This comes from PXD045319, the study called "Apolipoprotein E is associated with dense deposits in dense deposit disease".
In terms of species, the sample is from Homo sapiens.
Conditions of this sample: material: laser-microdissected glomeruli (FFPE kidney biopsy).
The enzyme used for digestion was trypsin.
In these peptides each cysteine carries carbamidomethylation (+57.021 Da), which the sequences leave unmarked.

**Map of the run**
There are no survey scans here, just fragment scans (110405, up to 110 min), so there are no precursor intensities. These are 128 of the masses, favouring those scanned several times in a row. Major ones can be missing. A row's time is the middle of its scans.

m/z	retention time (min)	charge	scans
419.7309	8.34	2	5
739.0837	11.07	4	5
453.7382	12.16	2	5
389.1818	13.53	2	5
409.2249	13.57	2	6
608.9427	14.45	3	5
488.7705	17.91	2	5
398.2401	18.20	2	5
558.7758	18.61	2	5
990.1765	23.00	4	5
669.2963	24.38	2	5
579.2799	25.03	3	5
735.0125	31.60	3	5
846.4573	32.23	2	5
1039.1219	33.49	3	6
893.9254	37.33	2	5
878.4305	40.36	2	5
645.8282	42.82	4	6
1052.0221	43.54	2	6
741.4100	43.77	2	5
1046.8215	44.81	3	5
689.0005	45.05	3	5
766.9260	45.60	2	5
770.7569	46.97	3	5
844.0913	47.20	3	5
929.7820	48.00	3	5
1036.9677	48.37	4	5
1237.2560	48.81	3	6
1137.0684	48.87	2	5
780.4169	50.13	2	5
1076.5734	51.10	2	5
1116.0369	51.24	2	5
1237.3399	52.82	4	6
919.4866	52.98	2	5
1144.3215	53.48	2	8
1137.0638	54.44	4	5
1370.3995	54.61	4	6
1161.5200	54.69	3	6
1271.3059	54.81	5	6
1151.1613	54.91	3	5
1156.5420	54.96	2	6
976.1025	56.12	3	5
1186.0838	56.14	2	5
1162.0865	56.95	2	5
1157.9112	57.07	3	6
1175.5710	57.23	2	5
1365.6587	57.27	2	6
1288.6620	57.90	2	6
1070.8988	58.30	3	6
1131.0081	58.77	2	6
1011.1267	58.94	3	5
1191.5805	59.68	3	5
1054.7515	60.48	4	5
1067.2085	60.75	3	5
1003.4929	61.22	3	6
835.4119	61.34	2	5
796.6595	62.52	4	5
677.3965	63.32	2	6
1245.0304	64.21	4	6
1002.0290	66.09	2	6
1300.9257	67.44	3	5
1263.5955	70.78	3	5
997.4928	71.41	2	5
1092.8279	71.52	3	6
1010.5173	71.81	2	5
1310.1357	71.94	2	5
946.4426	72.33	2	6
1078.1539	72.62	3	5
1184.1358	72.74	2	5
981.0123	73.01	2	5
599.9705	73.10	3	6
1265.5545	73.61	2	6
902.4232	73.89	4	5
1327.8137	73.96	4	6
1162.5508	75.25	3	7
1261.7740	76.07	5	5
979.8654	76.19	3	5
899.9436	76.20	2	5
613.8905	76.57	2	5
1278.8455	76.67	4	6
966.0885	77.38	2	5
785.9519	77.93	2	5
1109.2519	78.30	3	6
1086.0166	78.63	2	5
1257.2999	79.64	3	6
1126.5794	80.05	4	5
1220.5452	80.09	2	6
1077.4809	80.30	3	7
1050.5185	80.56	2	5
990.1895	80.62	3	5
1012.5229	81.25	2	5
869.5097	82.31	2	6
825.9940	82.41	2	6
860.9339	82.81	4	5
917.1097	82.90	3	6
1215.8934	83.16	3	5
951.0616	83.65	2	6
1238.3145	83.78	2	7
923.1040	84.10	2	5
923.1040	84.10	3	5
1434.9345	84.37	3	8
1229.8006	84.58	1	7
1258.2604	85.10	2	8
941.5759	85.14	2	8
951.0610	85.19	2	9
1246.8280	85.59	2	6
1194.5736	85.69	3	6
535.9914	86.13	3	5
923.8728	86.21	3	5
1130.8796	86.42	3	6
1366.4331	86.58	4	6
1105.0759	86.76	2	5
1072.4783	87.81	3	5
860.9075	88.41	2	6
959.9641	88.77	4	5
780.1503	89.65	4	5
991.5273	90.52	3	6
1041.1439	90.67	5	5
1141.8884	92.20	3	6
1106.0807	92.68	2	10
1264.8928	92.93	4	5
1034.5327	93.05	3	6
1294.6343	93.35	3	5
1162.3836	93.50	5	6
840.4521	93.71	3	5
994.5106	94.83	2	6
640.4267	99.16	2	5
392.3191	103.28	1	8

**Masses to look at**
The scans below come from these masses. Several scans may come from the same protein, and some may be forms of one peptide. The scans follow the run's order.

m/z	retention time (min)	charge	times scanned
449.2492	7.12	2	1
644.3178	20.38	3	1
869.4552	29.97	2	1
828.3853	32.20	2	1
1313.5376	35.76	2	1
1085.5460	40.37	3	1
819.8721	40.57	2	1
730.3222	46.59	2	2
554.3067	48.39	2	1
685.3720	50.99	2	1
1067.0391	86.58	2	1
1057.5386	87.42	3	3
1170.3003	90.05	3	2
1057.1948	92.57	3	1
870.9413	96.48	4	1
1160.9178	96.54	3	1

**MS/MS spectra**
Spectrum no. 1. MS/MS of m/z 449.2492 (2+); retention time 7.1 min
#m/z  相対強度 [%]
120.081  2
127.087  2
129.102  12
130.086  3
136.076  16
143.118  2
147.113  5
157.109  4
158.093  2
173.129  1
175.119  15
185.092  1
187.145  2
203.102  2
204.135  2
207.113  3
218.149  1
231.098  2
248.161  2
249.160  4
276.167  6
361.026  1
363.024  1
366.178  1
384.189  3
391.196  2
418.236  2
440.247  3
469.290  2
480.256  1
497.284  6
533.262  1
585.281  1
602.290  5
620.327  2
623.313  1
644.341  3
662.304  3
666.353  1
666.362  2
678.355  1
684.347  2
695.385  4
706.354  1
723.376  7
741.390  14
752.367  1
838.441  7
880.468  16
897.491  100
Hits: no peptide assigned

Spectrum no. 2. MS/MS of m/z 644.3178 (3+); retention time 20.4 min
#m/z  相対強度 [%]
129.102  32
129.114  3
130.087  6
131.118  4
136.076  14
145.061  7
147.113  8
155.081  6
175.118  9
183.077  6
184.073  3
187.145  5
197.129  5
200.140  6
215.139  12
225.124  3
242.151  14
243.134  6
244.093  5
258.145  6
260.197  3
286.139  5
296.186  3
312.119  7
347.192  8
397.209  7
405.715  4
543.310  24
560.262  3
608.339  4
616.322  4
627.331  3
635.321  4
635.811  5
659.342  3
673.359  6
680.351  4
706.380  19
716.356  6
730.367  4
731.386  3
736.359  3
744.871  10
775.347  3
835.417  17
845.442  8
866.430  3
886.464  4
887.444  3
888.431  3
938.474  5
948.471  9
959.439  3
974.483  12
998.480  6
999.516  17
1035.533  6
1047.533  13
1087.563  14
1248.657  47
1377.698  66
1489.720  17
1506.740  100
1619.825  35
Hits:
#1 (pyro)-QAELEEGRPQHQEQLR: 99%
From: Golgi integral membrane protein 4 (GOLIM4, O00461)
Explained peaks: 129.114 -> imm. R | 155.081 -> a2 | 175.118 -> y1 | 183.077 -> b2 | 215.139 -> internal EL-CO | 225.124 -> internal EL-H2O | 242.151 -> internal QL | 243.134 -> internal EL | 312.119 -> b3 | 405.715 -> y6++ | 616.322 -> y10-NH3++ | 673.359 -> y5 | 680.351 -> y11-H2O++ | 744.871 -> y12-H2O++ | 866.430 -> y14-NH3++ | 938.474 -> y7 | 1035.533 -> y8 | 1248.657 -> y10 | 1377.698 -> y11 | 1489.720 -> y12-NH3 | 1506.740 -> y12 | 1619.825 -> y13
Looks chimeric with: GSGSYEYPVAEK, 2+, precursor 643.80. Ions: 145.061 -> b2 | 147.113 -> y1 | 347.192 -> y3 | 543.310 -> y5 | 706.380 -> y6 | 835.417 -> y7 | 998.480 -> y8

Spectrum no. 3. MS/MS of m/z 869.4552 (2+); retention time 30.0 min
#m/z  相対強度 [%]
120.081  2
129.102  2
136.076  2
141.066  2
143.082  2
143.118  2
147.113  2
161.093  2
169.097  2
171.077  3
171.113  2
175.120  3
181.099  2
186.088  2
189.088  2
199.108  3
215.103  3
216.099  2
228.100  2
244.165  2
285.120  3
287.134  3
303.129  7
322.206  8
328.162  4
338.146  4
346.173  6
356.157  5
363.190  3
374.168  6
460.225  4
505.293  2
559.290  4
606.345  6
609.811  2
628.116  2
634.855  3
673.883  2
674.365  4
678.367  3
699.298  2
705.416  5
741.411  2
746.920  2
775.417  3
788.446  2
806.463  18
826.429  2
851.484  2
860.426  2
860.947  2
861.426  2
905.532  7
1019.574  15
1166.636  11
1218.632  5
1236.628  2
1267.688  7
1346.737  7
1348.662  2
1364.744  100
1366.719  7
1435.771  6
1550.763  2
Hits:
#1 STGGAPTFNVTVTK(me)TDK: 90%
From: Profilin-1 (PFN1, P07737)
Explained peaks: 120.081 -> imm. F | 129.102 -> y1-H2O | 147.113 -> y1 | 161.093 -> a2 | 169.097 -> internal AP | 171.077 -> b2-H2O | 171.113 -> internal PT-CO | 181.099 -> internal PT-H2O | 186.088 -> internal GGA | 189.088 -> b2 | 199.108 -> internal PT | 216.099 -> internal TGG | 228.100 -> b3-H2O | 244.165 -> internal TK(me) | 285.120 -> b4-H2O | 287.134 -> internal TGGA | 303.129 -> b4 | 346.173 -> a5 | 356.157 -> b5-H2O | 363.190 -> y3 | 374.168 -> b5 | 505.293 -> y4 | 559.290 -> internal PTFNV | 606.345 -> y5 | 674.365 -> y12-NH3++ | 705.416 -> y6 | 775.417 -> y15++ | 788.446 -> y7-H2O | 806.463 -> y7 | 860.947 -> parent-NH3++ | 905.532 -> y8 | 1019.574 -> y9 | 1166.636 -> y10 | 1267.688 -> y11 | 1346.737 -> y12-H2O | 1364.744 -> y12 | 1435.771 -> y13

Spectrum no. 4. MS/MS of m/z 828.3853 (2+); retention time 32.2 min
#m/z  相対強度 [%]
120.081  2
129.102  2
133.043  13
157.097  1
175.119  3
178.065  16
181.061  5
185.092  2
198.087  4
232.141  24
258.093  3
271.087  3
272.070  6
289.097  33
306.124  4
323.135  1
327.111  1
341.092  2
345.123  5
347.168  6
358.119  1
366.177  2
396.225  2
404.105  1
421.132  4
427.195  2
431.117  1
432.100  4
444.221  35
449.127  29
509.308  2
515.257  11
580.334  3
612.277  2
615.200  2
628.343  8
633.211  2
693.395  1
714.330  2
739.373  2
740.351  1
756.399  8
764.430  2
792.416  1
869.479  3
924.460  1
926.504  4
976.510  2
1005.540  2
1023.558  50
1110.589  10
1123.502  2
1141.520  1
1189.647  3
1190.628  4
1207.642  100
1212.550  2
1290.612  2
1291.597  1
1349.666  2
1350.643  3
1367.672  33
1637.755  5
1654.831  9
Hits:
#1 CQCPSPGLQLAPDGR: 99%
From: Nephronectin (NPNT, Q6UXI9)
Explained peaks: 133.043 -> a1 | 157.097 -> internal PS-CO | 175.119 -> y1 | 185.092 -> internal PS | 232.141 -> y2 | 258.093 -> internal CP | 271.087 -> b2-H2O | 272.070 -> b2-NH3 | 289.097 -> b2 | 327.111 -> internal CPS-H2O | 345.123 -> internal CPS | 347.168 -> y3 | 396.225 -> internal PGLQ | 421.132 -> a3 | 427.195 -> y4-NH3 | 431.117 -> b3-H2O | 432.100 -> b3-NH3 | 444.221 -> y4 | 449.127 -> b3 | 509.308 -> internal PGLQL | 515.257 -> y5 | 615.200 -> b5-H2O | 628.343 -> y6 | 633.211 -> b5 | 739.373 -> y7-NH3 | 756.399 -> y7 | 869.479 -> y8 | 926.504 -> y9 | 1005.540 -> y10-H2O | 1023.558 -> y10 | 1110.589 -> y11 | 1123.502 -> b10-H2O | 1141.520 -> b10 | 1207.642 -> y12 | 1212.550 -> b11 | 1291.597 -> b12-H2O | 1349.666 -> y13-H2O | 1350.643 -> y13-NH3 | 1367.672 -> y13

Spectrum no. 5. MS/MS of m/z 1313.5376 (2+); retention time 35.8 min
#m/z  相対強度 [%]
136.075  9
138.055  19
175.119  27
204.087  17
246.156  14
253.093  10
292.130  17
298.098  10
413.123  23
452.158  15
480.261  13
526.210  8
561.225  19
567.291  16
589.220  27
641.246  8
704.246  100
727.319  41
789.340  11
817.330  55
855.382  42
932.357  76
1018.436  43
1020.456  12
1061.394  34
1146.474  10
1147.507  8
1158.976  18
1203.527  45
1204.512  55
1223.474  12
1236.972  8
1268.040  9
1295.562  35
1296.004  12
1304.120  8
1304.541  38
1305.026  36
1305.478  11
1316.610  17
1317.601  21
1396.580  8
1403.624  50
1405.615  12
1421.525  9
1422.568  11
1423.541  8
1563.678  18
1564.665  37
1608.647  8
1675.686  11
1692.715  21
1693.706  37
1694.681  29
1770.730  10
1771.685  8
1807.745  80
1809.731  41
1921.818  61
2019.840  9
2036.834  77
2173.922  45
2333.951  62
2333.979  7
Hits:
#1 YQCHDIDECSLGQYQCSSFAR via the M+2 peak: 99%
From: Nephronectin (NPNT, Q6UXI9)
Explained peaks: 136.075 -> imm. Y | 175.119 -> y1 | 246.156 -> y2 | 253.093 -> internal HD | 292.130 -> b2 | 298.098 -> internal CH | 413.123 -> internal CHD | 452.158 -> b3 | 480.261 -> y4 | 526.210 -> internal CHDI | 561.225 -> a4 | 567.291 -> y5 | 589.220 -> b4 | 704.246 -> b5 | 727.319 -> y6 | 789.340 -> a6 | 817.330 -> b6 | 855.382 -> y7 | 932.357 -> b7 | 1018.436 -> y8 | 1061.394 -> b8 | 1203.527 -> y10 | 1316.610 -> y11 | 1403.624 -> y12 | 1421.525 -> b11 | 1563.678 -> y13 | 1675.686 -> y14-NH3 | 1692.715 -> y14 | 1693.706 -> y14 isotope | 1807.745 -> y15

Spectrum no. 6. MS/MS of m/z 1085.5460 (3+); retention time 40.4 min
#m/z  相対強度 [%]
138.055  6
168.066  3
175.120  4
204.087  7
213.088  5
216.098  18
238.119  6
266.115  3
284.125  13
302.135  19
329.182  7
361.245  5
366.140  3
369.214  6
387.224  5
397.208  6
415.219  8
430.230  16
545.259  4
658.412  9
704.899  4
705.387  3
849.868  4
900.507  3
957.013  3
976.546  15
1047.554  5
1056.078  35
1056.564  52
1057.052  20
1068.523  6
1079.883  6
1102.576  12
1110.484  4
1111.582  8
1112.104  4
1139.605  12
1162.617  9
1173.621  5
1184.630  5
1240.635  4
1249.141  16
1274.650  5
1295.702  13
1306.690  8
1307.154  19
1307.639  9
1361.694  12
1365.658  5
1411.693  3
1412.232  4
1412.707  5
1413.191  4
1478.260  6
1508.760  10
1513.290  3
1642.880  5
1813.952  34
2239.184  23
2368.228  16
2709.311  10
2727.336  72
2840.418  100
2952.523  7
Hits:
#1 ETAILDDEEQPTVGGGPHLGVYPGHRPGLSR: 99%
From: Tensin-2 (TNS2, Q63HR2)
Explained peaks: 175.120 -> y1 | 213.088 -> b2-H2O | 284.125 -> b3-H2O | 302.135 -> b3 | 387.224 -> a4 | 397.208 -> b4-H2O | 415.219 -> b4 | 704.899 -> y13++ | 957.013 -> y19++ | 976.546 -> y9 | 1047.554 -> y21-NH3++ | 1056.078 -> y21++ | 1079.883 -> parent-NH3+++ | 1111.582 -> y22-NH3++ | 1139.605 -> y10 | 1184.630 -> y23++ | 1240.635 -> y24-NH3++ | 1249.141 -> y24++ | 1295.702 -> y12 | 1411.693 -> y27-H2O++ | 1642.880 -> y15 | 1813.952 -> y18 | 2239.184 -> y22 | 2368.228 -> y23 | 2709.311 -> b26-NH3 | 2727.336 -> y26 | 2840.418 -> y27

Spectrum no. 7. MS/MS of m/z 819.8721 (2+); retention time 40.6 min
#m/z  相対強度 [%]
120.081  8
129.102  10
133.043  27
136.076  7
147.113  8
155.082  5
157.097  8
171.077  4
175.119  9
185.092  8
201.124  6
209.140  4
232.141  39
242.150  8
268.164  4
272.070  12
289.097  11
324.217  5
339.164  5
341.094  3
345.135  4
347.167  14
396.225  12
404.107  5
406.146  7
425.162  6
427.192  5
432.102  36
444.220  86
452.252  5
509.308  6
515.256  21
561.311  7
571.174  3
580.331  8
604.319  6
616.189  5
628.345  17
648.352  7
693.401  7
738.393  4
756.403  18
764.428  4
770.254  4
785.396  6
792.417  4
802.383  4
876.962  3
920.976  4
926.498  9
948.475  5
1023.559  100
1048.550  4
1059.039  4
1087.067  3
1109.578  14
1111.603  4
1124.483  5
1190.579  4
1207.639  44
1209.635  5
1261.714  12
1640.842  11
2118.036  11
Compared with scan 4, this peptide measures about 17.03 Da lighter. Shared peaks include scan 4's y3, y4, y5, y6, y7, y9, y10 and y12. Moved by the same mass: scan 4's b2 to 272.070, b3 to 432.102, b5 to 616.189, b10 to 1124.483.
Hits:
#1 CQ(-nh3)CPSPGLQLAPDGR: 90%
From: Nephronectin (NPNT, Q6UXI9)
Explained peaks: 133.043 -> a1 | 155.082 -> internal PG | 157.097 -> internal PS-CO | 175.119 -> y1 | 185.092 -> internal PS | 232.141 -> y2 | 242.150 -> internal LQ | 268.164 -> internal PGL | 272.070 -> b2 | 339.164 -> internal PSPG | 347.167 -> y3 | 396.225 -> internal PGLQ | 404.107 -> a3 | 427.192 -> y4-NH3 | 432.102 -> b3 | 444.220 -> y4 | 452.252 -> internal PSPGL | 509.308 -> internal PGLQL | 515.256 -> y5 | 604.319 -> y12++ | 616.189 -> b5 | 628.345 -> y6 | 738.393 -> y7-H2O | 756.403 -> y7 | 770.254 -> b7 | 926.498 -> y9 | 1023.559 -> y10 | 1124.483 -> b10 | 1207.639 -> y12

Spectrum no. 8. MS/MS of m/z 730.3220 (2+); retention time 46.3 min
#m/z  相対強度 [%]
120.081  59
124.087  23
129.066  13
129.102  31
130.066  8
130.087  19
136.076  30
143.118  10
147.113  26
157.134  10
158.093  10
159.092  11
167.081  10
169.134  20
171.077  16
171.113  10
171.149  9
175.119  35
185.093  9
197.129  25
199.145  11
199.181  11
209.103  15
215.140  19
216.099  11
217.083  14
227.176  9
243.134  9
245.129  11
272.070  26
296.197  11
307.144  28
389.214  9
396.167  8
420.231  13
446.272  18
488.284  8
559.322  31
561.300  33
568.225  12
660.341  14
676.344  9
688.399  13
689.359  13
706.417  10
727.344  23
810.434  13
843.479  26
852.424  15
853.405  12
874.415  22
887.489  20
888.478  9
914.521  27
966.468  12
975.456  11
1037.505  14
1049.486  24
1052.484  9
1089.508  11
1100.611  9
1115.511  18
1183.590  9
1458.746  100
Hits:
#1 (pyro)-QCVNTFGSYICK: 99%
From: Nephronectin (NPNT, Q6UXI9)
Explained peaks: 120.081 -> imm. F | 129.102 -> y1-H2O | 130.087 -> y1-NH3 | 136.076 -> imm. Y | 147.113 -> y1 | 272.070 -> b2 | 307.144 -> y2 | 420.231 -> y3 | 727.344 -> y6 | 874.415 -> y7 | 975.456 -> y8 | 1089.508 -> y9

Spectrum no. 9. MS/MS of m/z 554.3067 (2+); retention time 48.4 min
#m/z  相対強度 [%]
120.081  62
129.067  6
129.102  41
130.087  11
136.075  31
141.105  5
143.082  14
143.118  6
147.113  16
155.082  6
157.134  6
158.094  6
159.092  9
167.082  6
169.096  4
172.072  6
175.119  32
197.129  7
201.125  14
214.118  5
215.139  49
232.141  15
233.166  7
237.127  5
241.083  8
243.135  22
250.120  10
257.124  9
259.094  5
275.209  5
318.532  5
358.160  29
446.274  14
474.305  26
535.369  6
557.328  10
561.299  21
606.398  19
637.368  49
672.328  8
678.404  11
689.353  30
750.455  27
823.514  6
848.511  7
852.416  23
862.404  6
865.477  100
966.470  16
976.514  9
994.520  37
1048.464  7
Hits:
#1 LQ(deam)DLYSIVR: 99%
From: Collagen alpha-1(XVIII) chain (COL18A1, P39060)
Explained peaks: 136.075 -> imm. Y | 158.094 -> y1-NH3 | 175.119 -> y1 | 201.125 -> internal SI | 215.139 -> a2 | 243.135 -> b2 | 358.160 -> b3 | 474.305 -> y4 | 637.368 -> y5 | 750.455 -> y6 | 865.477 -> y7 | 976.514 -> y8-H2O | 994.520 -> y8

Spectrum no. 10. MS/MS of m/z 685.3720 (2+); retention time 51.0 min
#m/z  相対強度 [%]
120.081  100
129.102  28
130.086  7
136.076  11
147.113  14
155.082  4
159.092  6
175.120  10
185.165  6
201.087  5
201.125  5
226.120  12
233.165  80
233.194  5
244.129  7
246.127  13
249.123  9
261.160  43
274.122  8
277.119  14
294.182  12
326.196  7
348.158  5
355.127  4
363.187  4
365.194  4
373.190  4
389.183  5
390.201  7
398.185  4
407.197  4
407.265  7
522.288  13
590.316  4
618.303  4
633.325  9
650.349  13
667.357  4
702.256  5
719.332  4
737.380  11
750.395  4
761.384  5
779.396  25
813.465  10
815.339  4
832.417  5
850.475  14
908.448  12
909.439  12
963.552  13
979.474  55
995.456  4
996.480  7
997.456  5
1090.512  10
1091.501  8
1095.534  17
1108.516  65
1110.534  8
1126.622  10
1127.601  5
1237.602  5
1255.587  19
Hits:
#1 DKYLLFNLSEK: 99%
From: Tensin-2 (TNS2, Q63HR2)
Explained peaks: 120.081 -> imm. F | 129.102 -> y1-H2O | 130.086 -> y1-NH3 | 136.076 -> imm. Y | 147.113 -> y1 | 226.120 -> b2-H2O | 244.129 -> b2 | 363.187 -> y3 | 389.183 -> b3-H2O | 407.197 -> b3 | 590.316 -> y5 | 737.380 -> y6 | 850.475 -> y7 | 963.552 -> y8 | 1126.622 -> y9
Looks chimeric with: LFEAEEQDLFK, 2+, precursor 684.84. Ions: 261.160 -> b2 | 294.182 -> y2 | 390.201 -> b3 | 407.265 -> y3 | 650.349 -> y5 | 779.396 -> y6 | 979.474 -> y8 | 1108.516 -> y9 | 1255.587 -> y10

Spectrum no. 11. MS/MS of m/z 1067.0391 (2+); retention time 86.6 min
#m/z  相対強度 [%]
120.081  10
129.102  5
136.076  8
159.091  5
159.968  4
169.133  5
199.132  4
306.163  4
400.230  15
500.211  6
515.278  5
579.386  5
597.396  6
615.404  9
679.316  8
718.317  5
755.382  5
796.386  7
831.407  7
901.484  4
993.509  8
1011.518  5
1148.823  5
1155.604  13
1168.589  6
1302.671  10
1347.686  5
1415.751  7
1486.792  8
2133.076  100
Hits:
#1 FPSWEALFSGSEGPLKPGAR: 90%
From: Collagen alpha-1(XVIII) chain (COL18A1, P39060)
Explained peaks: 120.081 -> imm. F | 159.091 -> imm. W | 400.230 -> y4 | 500.211 -> internal PSWE | 718.317 -> b6 | 831.407 -> b7 | 993.509 -> y19++ | 1155.604 -> y12 | 1302.671 -> y13 | 1415.751 -> y14 | 1486.792 -> y15 | 2133.076 -> parent

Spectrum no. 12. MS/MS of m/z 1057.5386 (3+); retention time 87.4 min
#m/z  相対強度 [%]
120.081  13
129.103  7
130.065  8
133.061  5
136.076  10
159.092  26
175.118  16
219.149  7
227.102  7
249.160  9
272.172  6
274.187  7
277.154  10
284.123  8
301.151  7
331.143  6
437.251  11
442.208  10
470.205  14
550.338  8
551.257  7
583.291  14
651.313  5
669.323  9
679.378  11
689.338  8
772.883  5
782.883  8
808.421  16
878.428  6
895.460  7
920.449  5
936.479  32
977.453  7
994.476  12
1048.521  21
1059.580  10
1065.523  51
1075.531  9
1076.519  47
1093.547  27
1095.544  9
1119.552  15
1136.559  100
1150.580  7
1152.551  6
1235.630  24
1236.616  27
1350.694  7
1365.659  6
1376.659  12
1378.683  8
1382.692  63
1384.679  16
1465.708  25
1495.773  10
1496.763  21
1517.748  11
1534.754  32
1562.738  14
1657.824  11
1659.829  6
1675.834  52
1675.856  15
Hits:
#1 QAMLGQVHEVPEGWLIFVAEQEELYVR: 99%
From: Collagen alpha-1(XVIII) chain (COL18A1, P39060)
Explained peaks: 120.081 -> imm. F | 136.076 -> imm. Y | 159.092 -> imm. W | 175.118 -> y1 | 227.102 -> internal PE | 249.160 -> internal LY-CO | 274.187 -> y2 | 277.154 -> internal LY | 284.123 -> internal PEG | 331.143 -> b3 | 437.251 -> y3 | 470.205 -> internal PEGW | 550.338 -> y4 | 583.291 -> internal PEGWL | 651.313 -> b12-H2O++ | 679.378 -> y5 | 808.421 -> y6 | 936.479 -> y7 | 977.453 -> b9-NH3 | 994.476 -> b9 | 1065.523 -> y8 | 1075.531 -> b10-H2O | 1076.519 -> b10-NH3 | 1093.547 -> b10 | 1136.559 -> y9 | 1235.630 -> y10 | 1365.659 -> y11-NH3 | 1376.659 -> b13 | 1382.692 -> y11 | 1495.773 -> y12 | 1534.754 -> a14 | 1562.738 -> b14 | 1657.824 -> b15-H2O | 1675.834 -> b15

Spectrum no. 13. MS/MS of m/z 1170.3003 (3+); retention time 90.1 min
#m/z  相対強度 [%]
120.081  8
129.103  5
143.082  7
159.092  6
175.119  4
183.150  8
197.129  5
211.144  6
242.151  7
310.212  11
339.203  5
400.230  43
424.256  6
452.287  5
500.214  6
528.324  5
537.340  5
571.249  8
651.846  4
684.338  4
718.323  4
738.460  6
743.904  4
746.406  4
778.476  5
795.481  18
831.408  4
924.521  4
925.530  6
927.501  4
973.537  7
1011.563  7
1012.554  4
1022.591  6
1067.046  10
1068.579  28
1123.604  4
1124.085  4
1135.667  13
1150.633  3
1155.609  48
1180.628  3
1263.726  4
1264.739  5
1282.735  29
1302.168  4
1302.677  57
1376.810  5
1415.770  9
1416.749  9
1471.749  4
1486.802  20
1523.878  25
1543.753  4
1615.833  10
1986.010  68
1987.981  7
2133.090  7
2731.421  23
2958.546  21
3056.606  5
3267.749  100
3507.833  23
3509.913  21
Relative to scan 11, the neutral mass is about 1375.82 Da heavier. Shared peaks include that scan's y4, y12, y13, y14 and y15.
Hits:
#1 AAVPIVNLKDELLFPSWEALFSGSEGPLKPGAR: 99%
From: Collagen alpha-1(XVIII) chain (COL18A1, P39060)
Explained peaks: 120.081 -> imm. F | 143.082 -> b2 | 159.092 -> imm. W | 175.119 -> y1 | 183.150 -> internal PI-CO | 197.129 -> internal VP | 211.144 -> internal PI | 242.151 -> b3 | 310.212 -> internal VPI | 339.203 -> b4 | 400.230 -> y4 | 424.256 -> internal PIVN | 452.287 -> b5 | 500.214 -> internal PSWE | 528.324 -> y5 | 537.340 -> internal PIVNL | 571.249 -> internal PSWEA | 651.846 -> y13++ | 684.338 -> internal PSWEAL | 738.460 -> y7 | 743.904 -> y15++ | 778.476 -> b8 | 795.481 -> y8 | 924.521 -> y9 | 1011.563 -> y10 | 1067.046 -> y20++ | 1068.579 -> y11 | 1123.604 -> y21++ | 1150.633 -> b11 | 1155.609 -> y12 | 1263.726 -> b12 | 1264.739 -> b12 isotope | 1302.168 -> y24++ | 1302.677 -> y13 | 1376.810 -> b13 | 1415.770 -> y14 | 1486.802 -> y15 | 1523.878 -> b14 | 1615.833 -> y16 | 1986.010 -> y19 | 2133.090 -> y20 | 2731.421 -> y25 | 2958.546 -> y27 | 3267.749 -> y30

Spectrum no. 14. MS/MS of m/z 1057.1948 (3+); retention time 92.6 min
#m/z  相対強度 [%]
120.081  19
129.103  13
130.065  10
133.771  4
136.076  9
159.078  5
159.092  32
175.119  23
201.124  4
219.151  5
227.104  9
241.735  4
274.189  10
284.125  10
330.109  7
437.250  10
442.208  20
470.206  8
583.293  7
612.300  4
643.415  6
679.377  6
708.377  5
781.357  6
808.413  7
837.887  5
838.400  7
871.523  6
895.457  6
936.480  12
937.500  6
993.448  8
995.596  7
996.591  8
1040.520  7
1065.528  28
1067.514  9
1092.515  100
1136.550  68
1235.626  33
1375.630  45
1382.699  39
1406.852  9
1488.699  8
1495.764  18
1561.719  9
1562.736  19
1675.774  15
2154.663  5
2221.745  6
Compared with scan 12, the neutral mass is about 1.03 Da lighter. The peaks in common include that scan's y5, y6, y7, y8, y9, y10, y11 and y12. Shifted by that mass: that scan's b3 to 330.109, b9 to 993.448, b10 to 1092.515, b13 to 1375.630, b14 to 1561.719.
Hits:
#1 (pyro)-QAM(ox)LGQVHEVPEGWLIFVAEQEELYVR: 99%
From: Collagen alpha-1(XVIII) chain (COL18A1, P39060)
Explained peaks: 120.081 -> imm. F | 136.076 -> imm. Y | 159.092 -> imm. W | 175.119 -> y1 | 227.104 -> internal PE | 274.189 -> y2 | 284.125 -> internal PEG | 330.109 -> b3 | 437.250 -> y3 | 470.206 -> internal PEGW | 679.377 -> y5 | 781.357 -> b14++ | 808.413 -> y6 | 837.887 -> b15++ | 936.480 -> y7 | 993.448 -> b9 | 1065.528 -> y8 | 1092.515 -> b10 | 1136.550 -> y9 | 1235.626 -> y10 | 1375.630 -> b13 | 1382.699 -> y11 | 1495.764 -> y12 | 1561.719 -> b14

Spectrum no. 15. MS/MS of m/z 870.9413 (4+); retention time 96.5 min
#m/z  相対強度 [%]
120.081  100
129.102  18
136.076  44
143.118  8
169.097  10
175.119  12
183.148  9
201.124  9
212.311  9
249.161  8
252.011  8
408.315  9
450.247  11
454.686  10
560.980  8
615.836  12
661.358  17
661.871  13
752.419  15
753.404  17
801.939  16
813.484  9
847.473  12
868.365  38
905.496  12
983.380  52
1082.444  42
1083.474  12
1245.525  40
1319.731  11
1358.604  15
Hits:
#1 LPAFVGQWTHLALSVAGGFVALYVDCEEFQR: 90%
From: Collagen alpha-1(XVIII) chain (COL18A1, P39060)
Explained peaks: 120.081 -> imm. F | 136.076 -> imm. Y | 169.097 -> internal PA | 175.119 -> y1 | 183.148 -> a2 | 201.124 -> internal LS | 450.247 -> y3 | 661.358 -> b12++ | 752.419 -> b14-H2O++ | 801.939 -> b15-H2O++ | 868.365 -> y6 | 983.380 -> y7 | 1082.444 -> y8 | 1245.525 -> y9 | 1358.604 -> y10

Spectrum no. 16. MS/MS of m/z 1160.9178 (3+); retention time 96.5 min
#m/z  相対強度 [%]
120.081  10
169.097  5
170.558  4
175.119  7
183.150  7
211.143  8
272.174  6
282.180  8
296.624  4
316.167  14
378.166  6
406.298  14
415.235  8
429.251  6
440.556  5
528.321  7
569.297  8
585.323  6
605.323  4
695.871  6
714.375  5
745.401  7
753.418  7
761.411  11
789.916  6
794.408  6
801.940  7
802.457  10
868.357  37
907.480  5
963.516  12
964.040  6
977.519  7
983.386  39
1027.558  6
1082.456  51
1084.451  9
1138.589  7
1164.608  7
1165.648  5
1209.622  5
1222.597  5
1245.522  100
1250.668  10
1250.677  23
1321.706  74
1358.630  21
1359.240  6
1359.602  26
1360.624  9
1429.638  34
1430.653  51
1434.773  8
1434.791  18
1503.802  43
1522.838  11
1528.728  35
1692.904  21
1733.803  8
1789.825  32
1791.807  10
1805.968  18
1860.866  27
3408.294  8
The same neutral mass as scan 15, at another charge and at about the same time. Recurring here: scan 15's y1, y6, y7, y8 and y9.
Hits:
#1 LPAFVGQWTHLALSVAGGFVALYVDCEEFQR: 99%
From: Collagen alpha-1(XVIII) chain (COL18A1, P39060)
Explained peaks: 120.081 -> imm. F | 169.097 -> internal PA | 175.119 -> y1 | 183.150 -> a2 | 211.143 -> b2 | 282.180 -> b3 | 316.167 -> internal PAF | 378.166 -> internal YVD | 415.235 -> internal PAFV | 429.251 -> b4 | 528.321 -> b5 | 569.297 -> b10++ | 761.411 -> b14++ | 801.940 -> b15-H2O++ | 868.357 -> y6 | 983.386 -> y7 | 1082.456 -> y8 | 1245.522 -> y9 | 1250.668 -> b11 | 1321.706 -> b12 | 1429.638 -> y11 | 1430.653 -> y11 isotope | 1434.791 -> b13 | 1503.802 -> b14-H2O | 1528.728 -> y12 | 1789.825 -> y15 | 1805.968 -> b18 | 1860.866 -> y16

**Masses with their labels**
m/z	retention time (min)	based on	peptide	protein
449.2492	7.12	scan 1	unknown	-
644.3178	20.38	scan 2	(pyro)-QAELEEGRPQHQEQLR	GOLIM4
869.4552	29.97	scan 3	STGGAPTFNVTVTK(me)TDK	PFN1
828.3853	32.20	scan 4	CQCPSPGLQLAPDGR	NPNT
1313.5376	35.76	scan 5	YQCHDIDECSLGQYQCSSFAR via the M+2 peak	NPNT
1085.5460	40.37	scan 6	ETAILDDEEQPTVGGGPHLGVYPGHRPGLSR	TNS2
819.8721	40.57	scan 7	CQ(-nh3)CPSPGLQLAPDGR	NPNT
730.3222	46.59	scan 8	(pyro)-QCVNTFGSYICK	NPNT
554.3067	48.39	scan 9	LQ(deam)DLYSIVR	COL18A1
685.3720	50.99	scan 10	DKYLLFNLSEK	TNS2
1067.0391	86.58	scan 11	FPSWEALFSGSEGPLKPGAR	COL18A1
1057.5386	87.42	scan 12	QAMLGQVHEVPEGWLIFVAEQEELYVR	COL18A1
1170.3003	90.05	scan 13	AAVPIVNLKDELLFPSWEALFSGSEGPLKPGAR	COL18A1
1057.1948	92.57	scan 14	(pyro)-QAM(ox)LGQVHEVPEGWLIFVAEQEELYVR	COL18A1
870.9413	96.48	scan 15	LPAFVGQWTHLALSVAGGFVALYVDCEEFQR	COL18A1
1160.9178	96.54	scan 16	LPAFVGQWTHLALSVAGGFVALYVDCEEFQR	COL18A1

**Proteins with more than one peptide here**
- Scans 4, 5, 7 and 8: 3 peptides of Nephronectin (NPNT, Q6UXI9). These scans cover residues 151-165, 185-196 and 210-230 of its 565 residues.
- Scans 6 and 10: 2 peptides of Tensin-2 (TNS2, Q63HR2). These scans cover residues 171-181 and 560-590 of its 1409 residues.
- Scans 9, 11, 12, 13, 14, 15 and 16: 5 peptides of Collagen alpha-1(XVIII) chain (COL18A1, P39060). These scans cover residues 570-600, 1452-1478, 1625-1633 and 1638-1670 of its 1754 residues.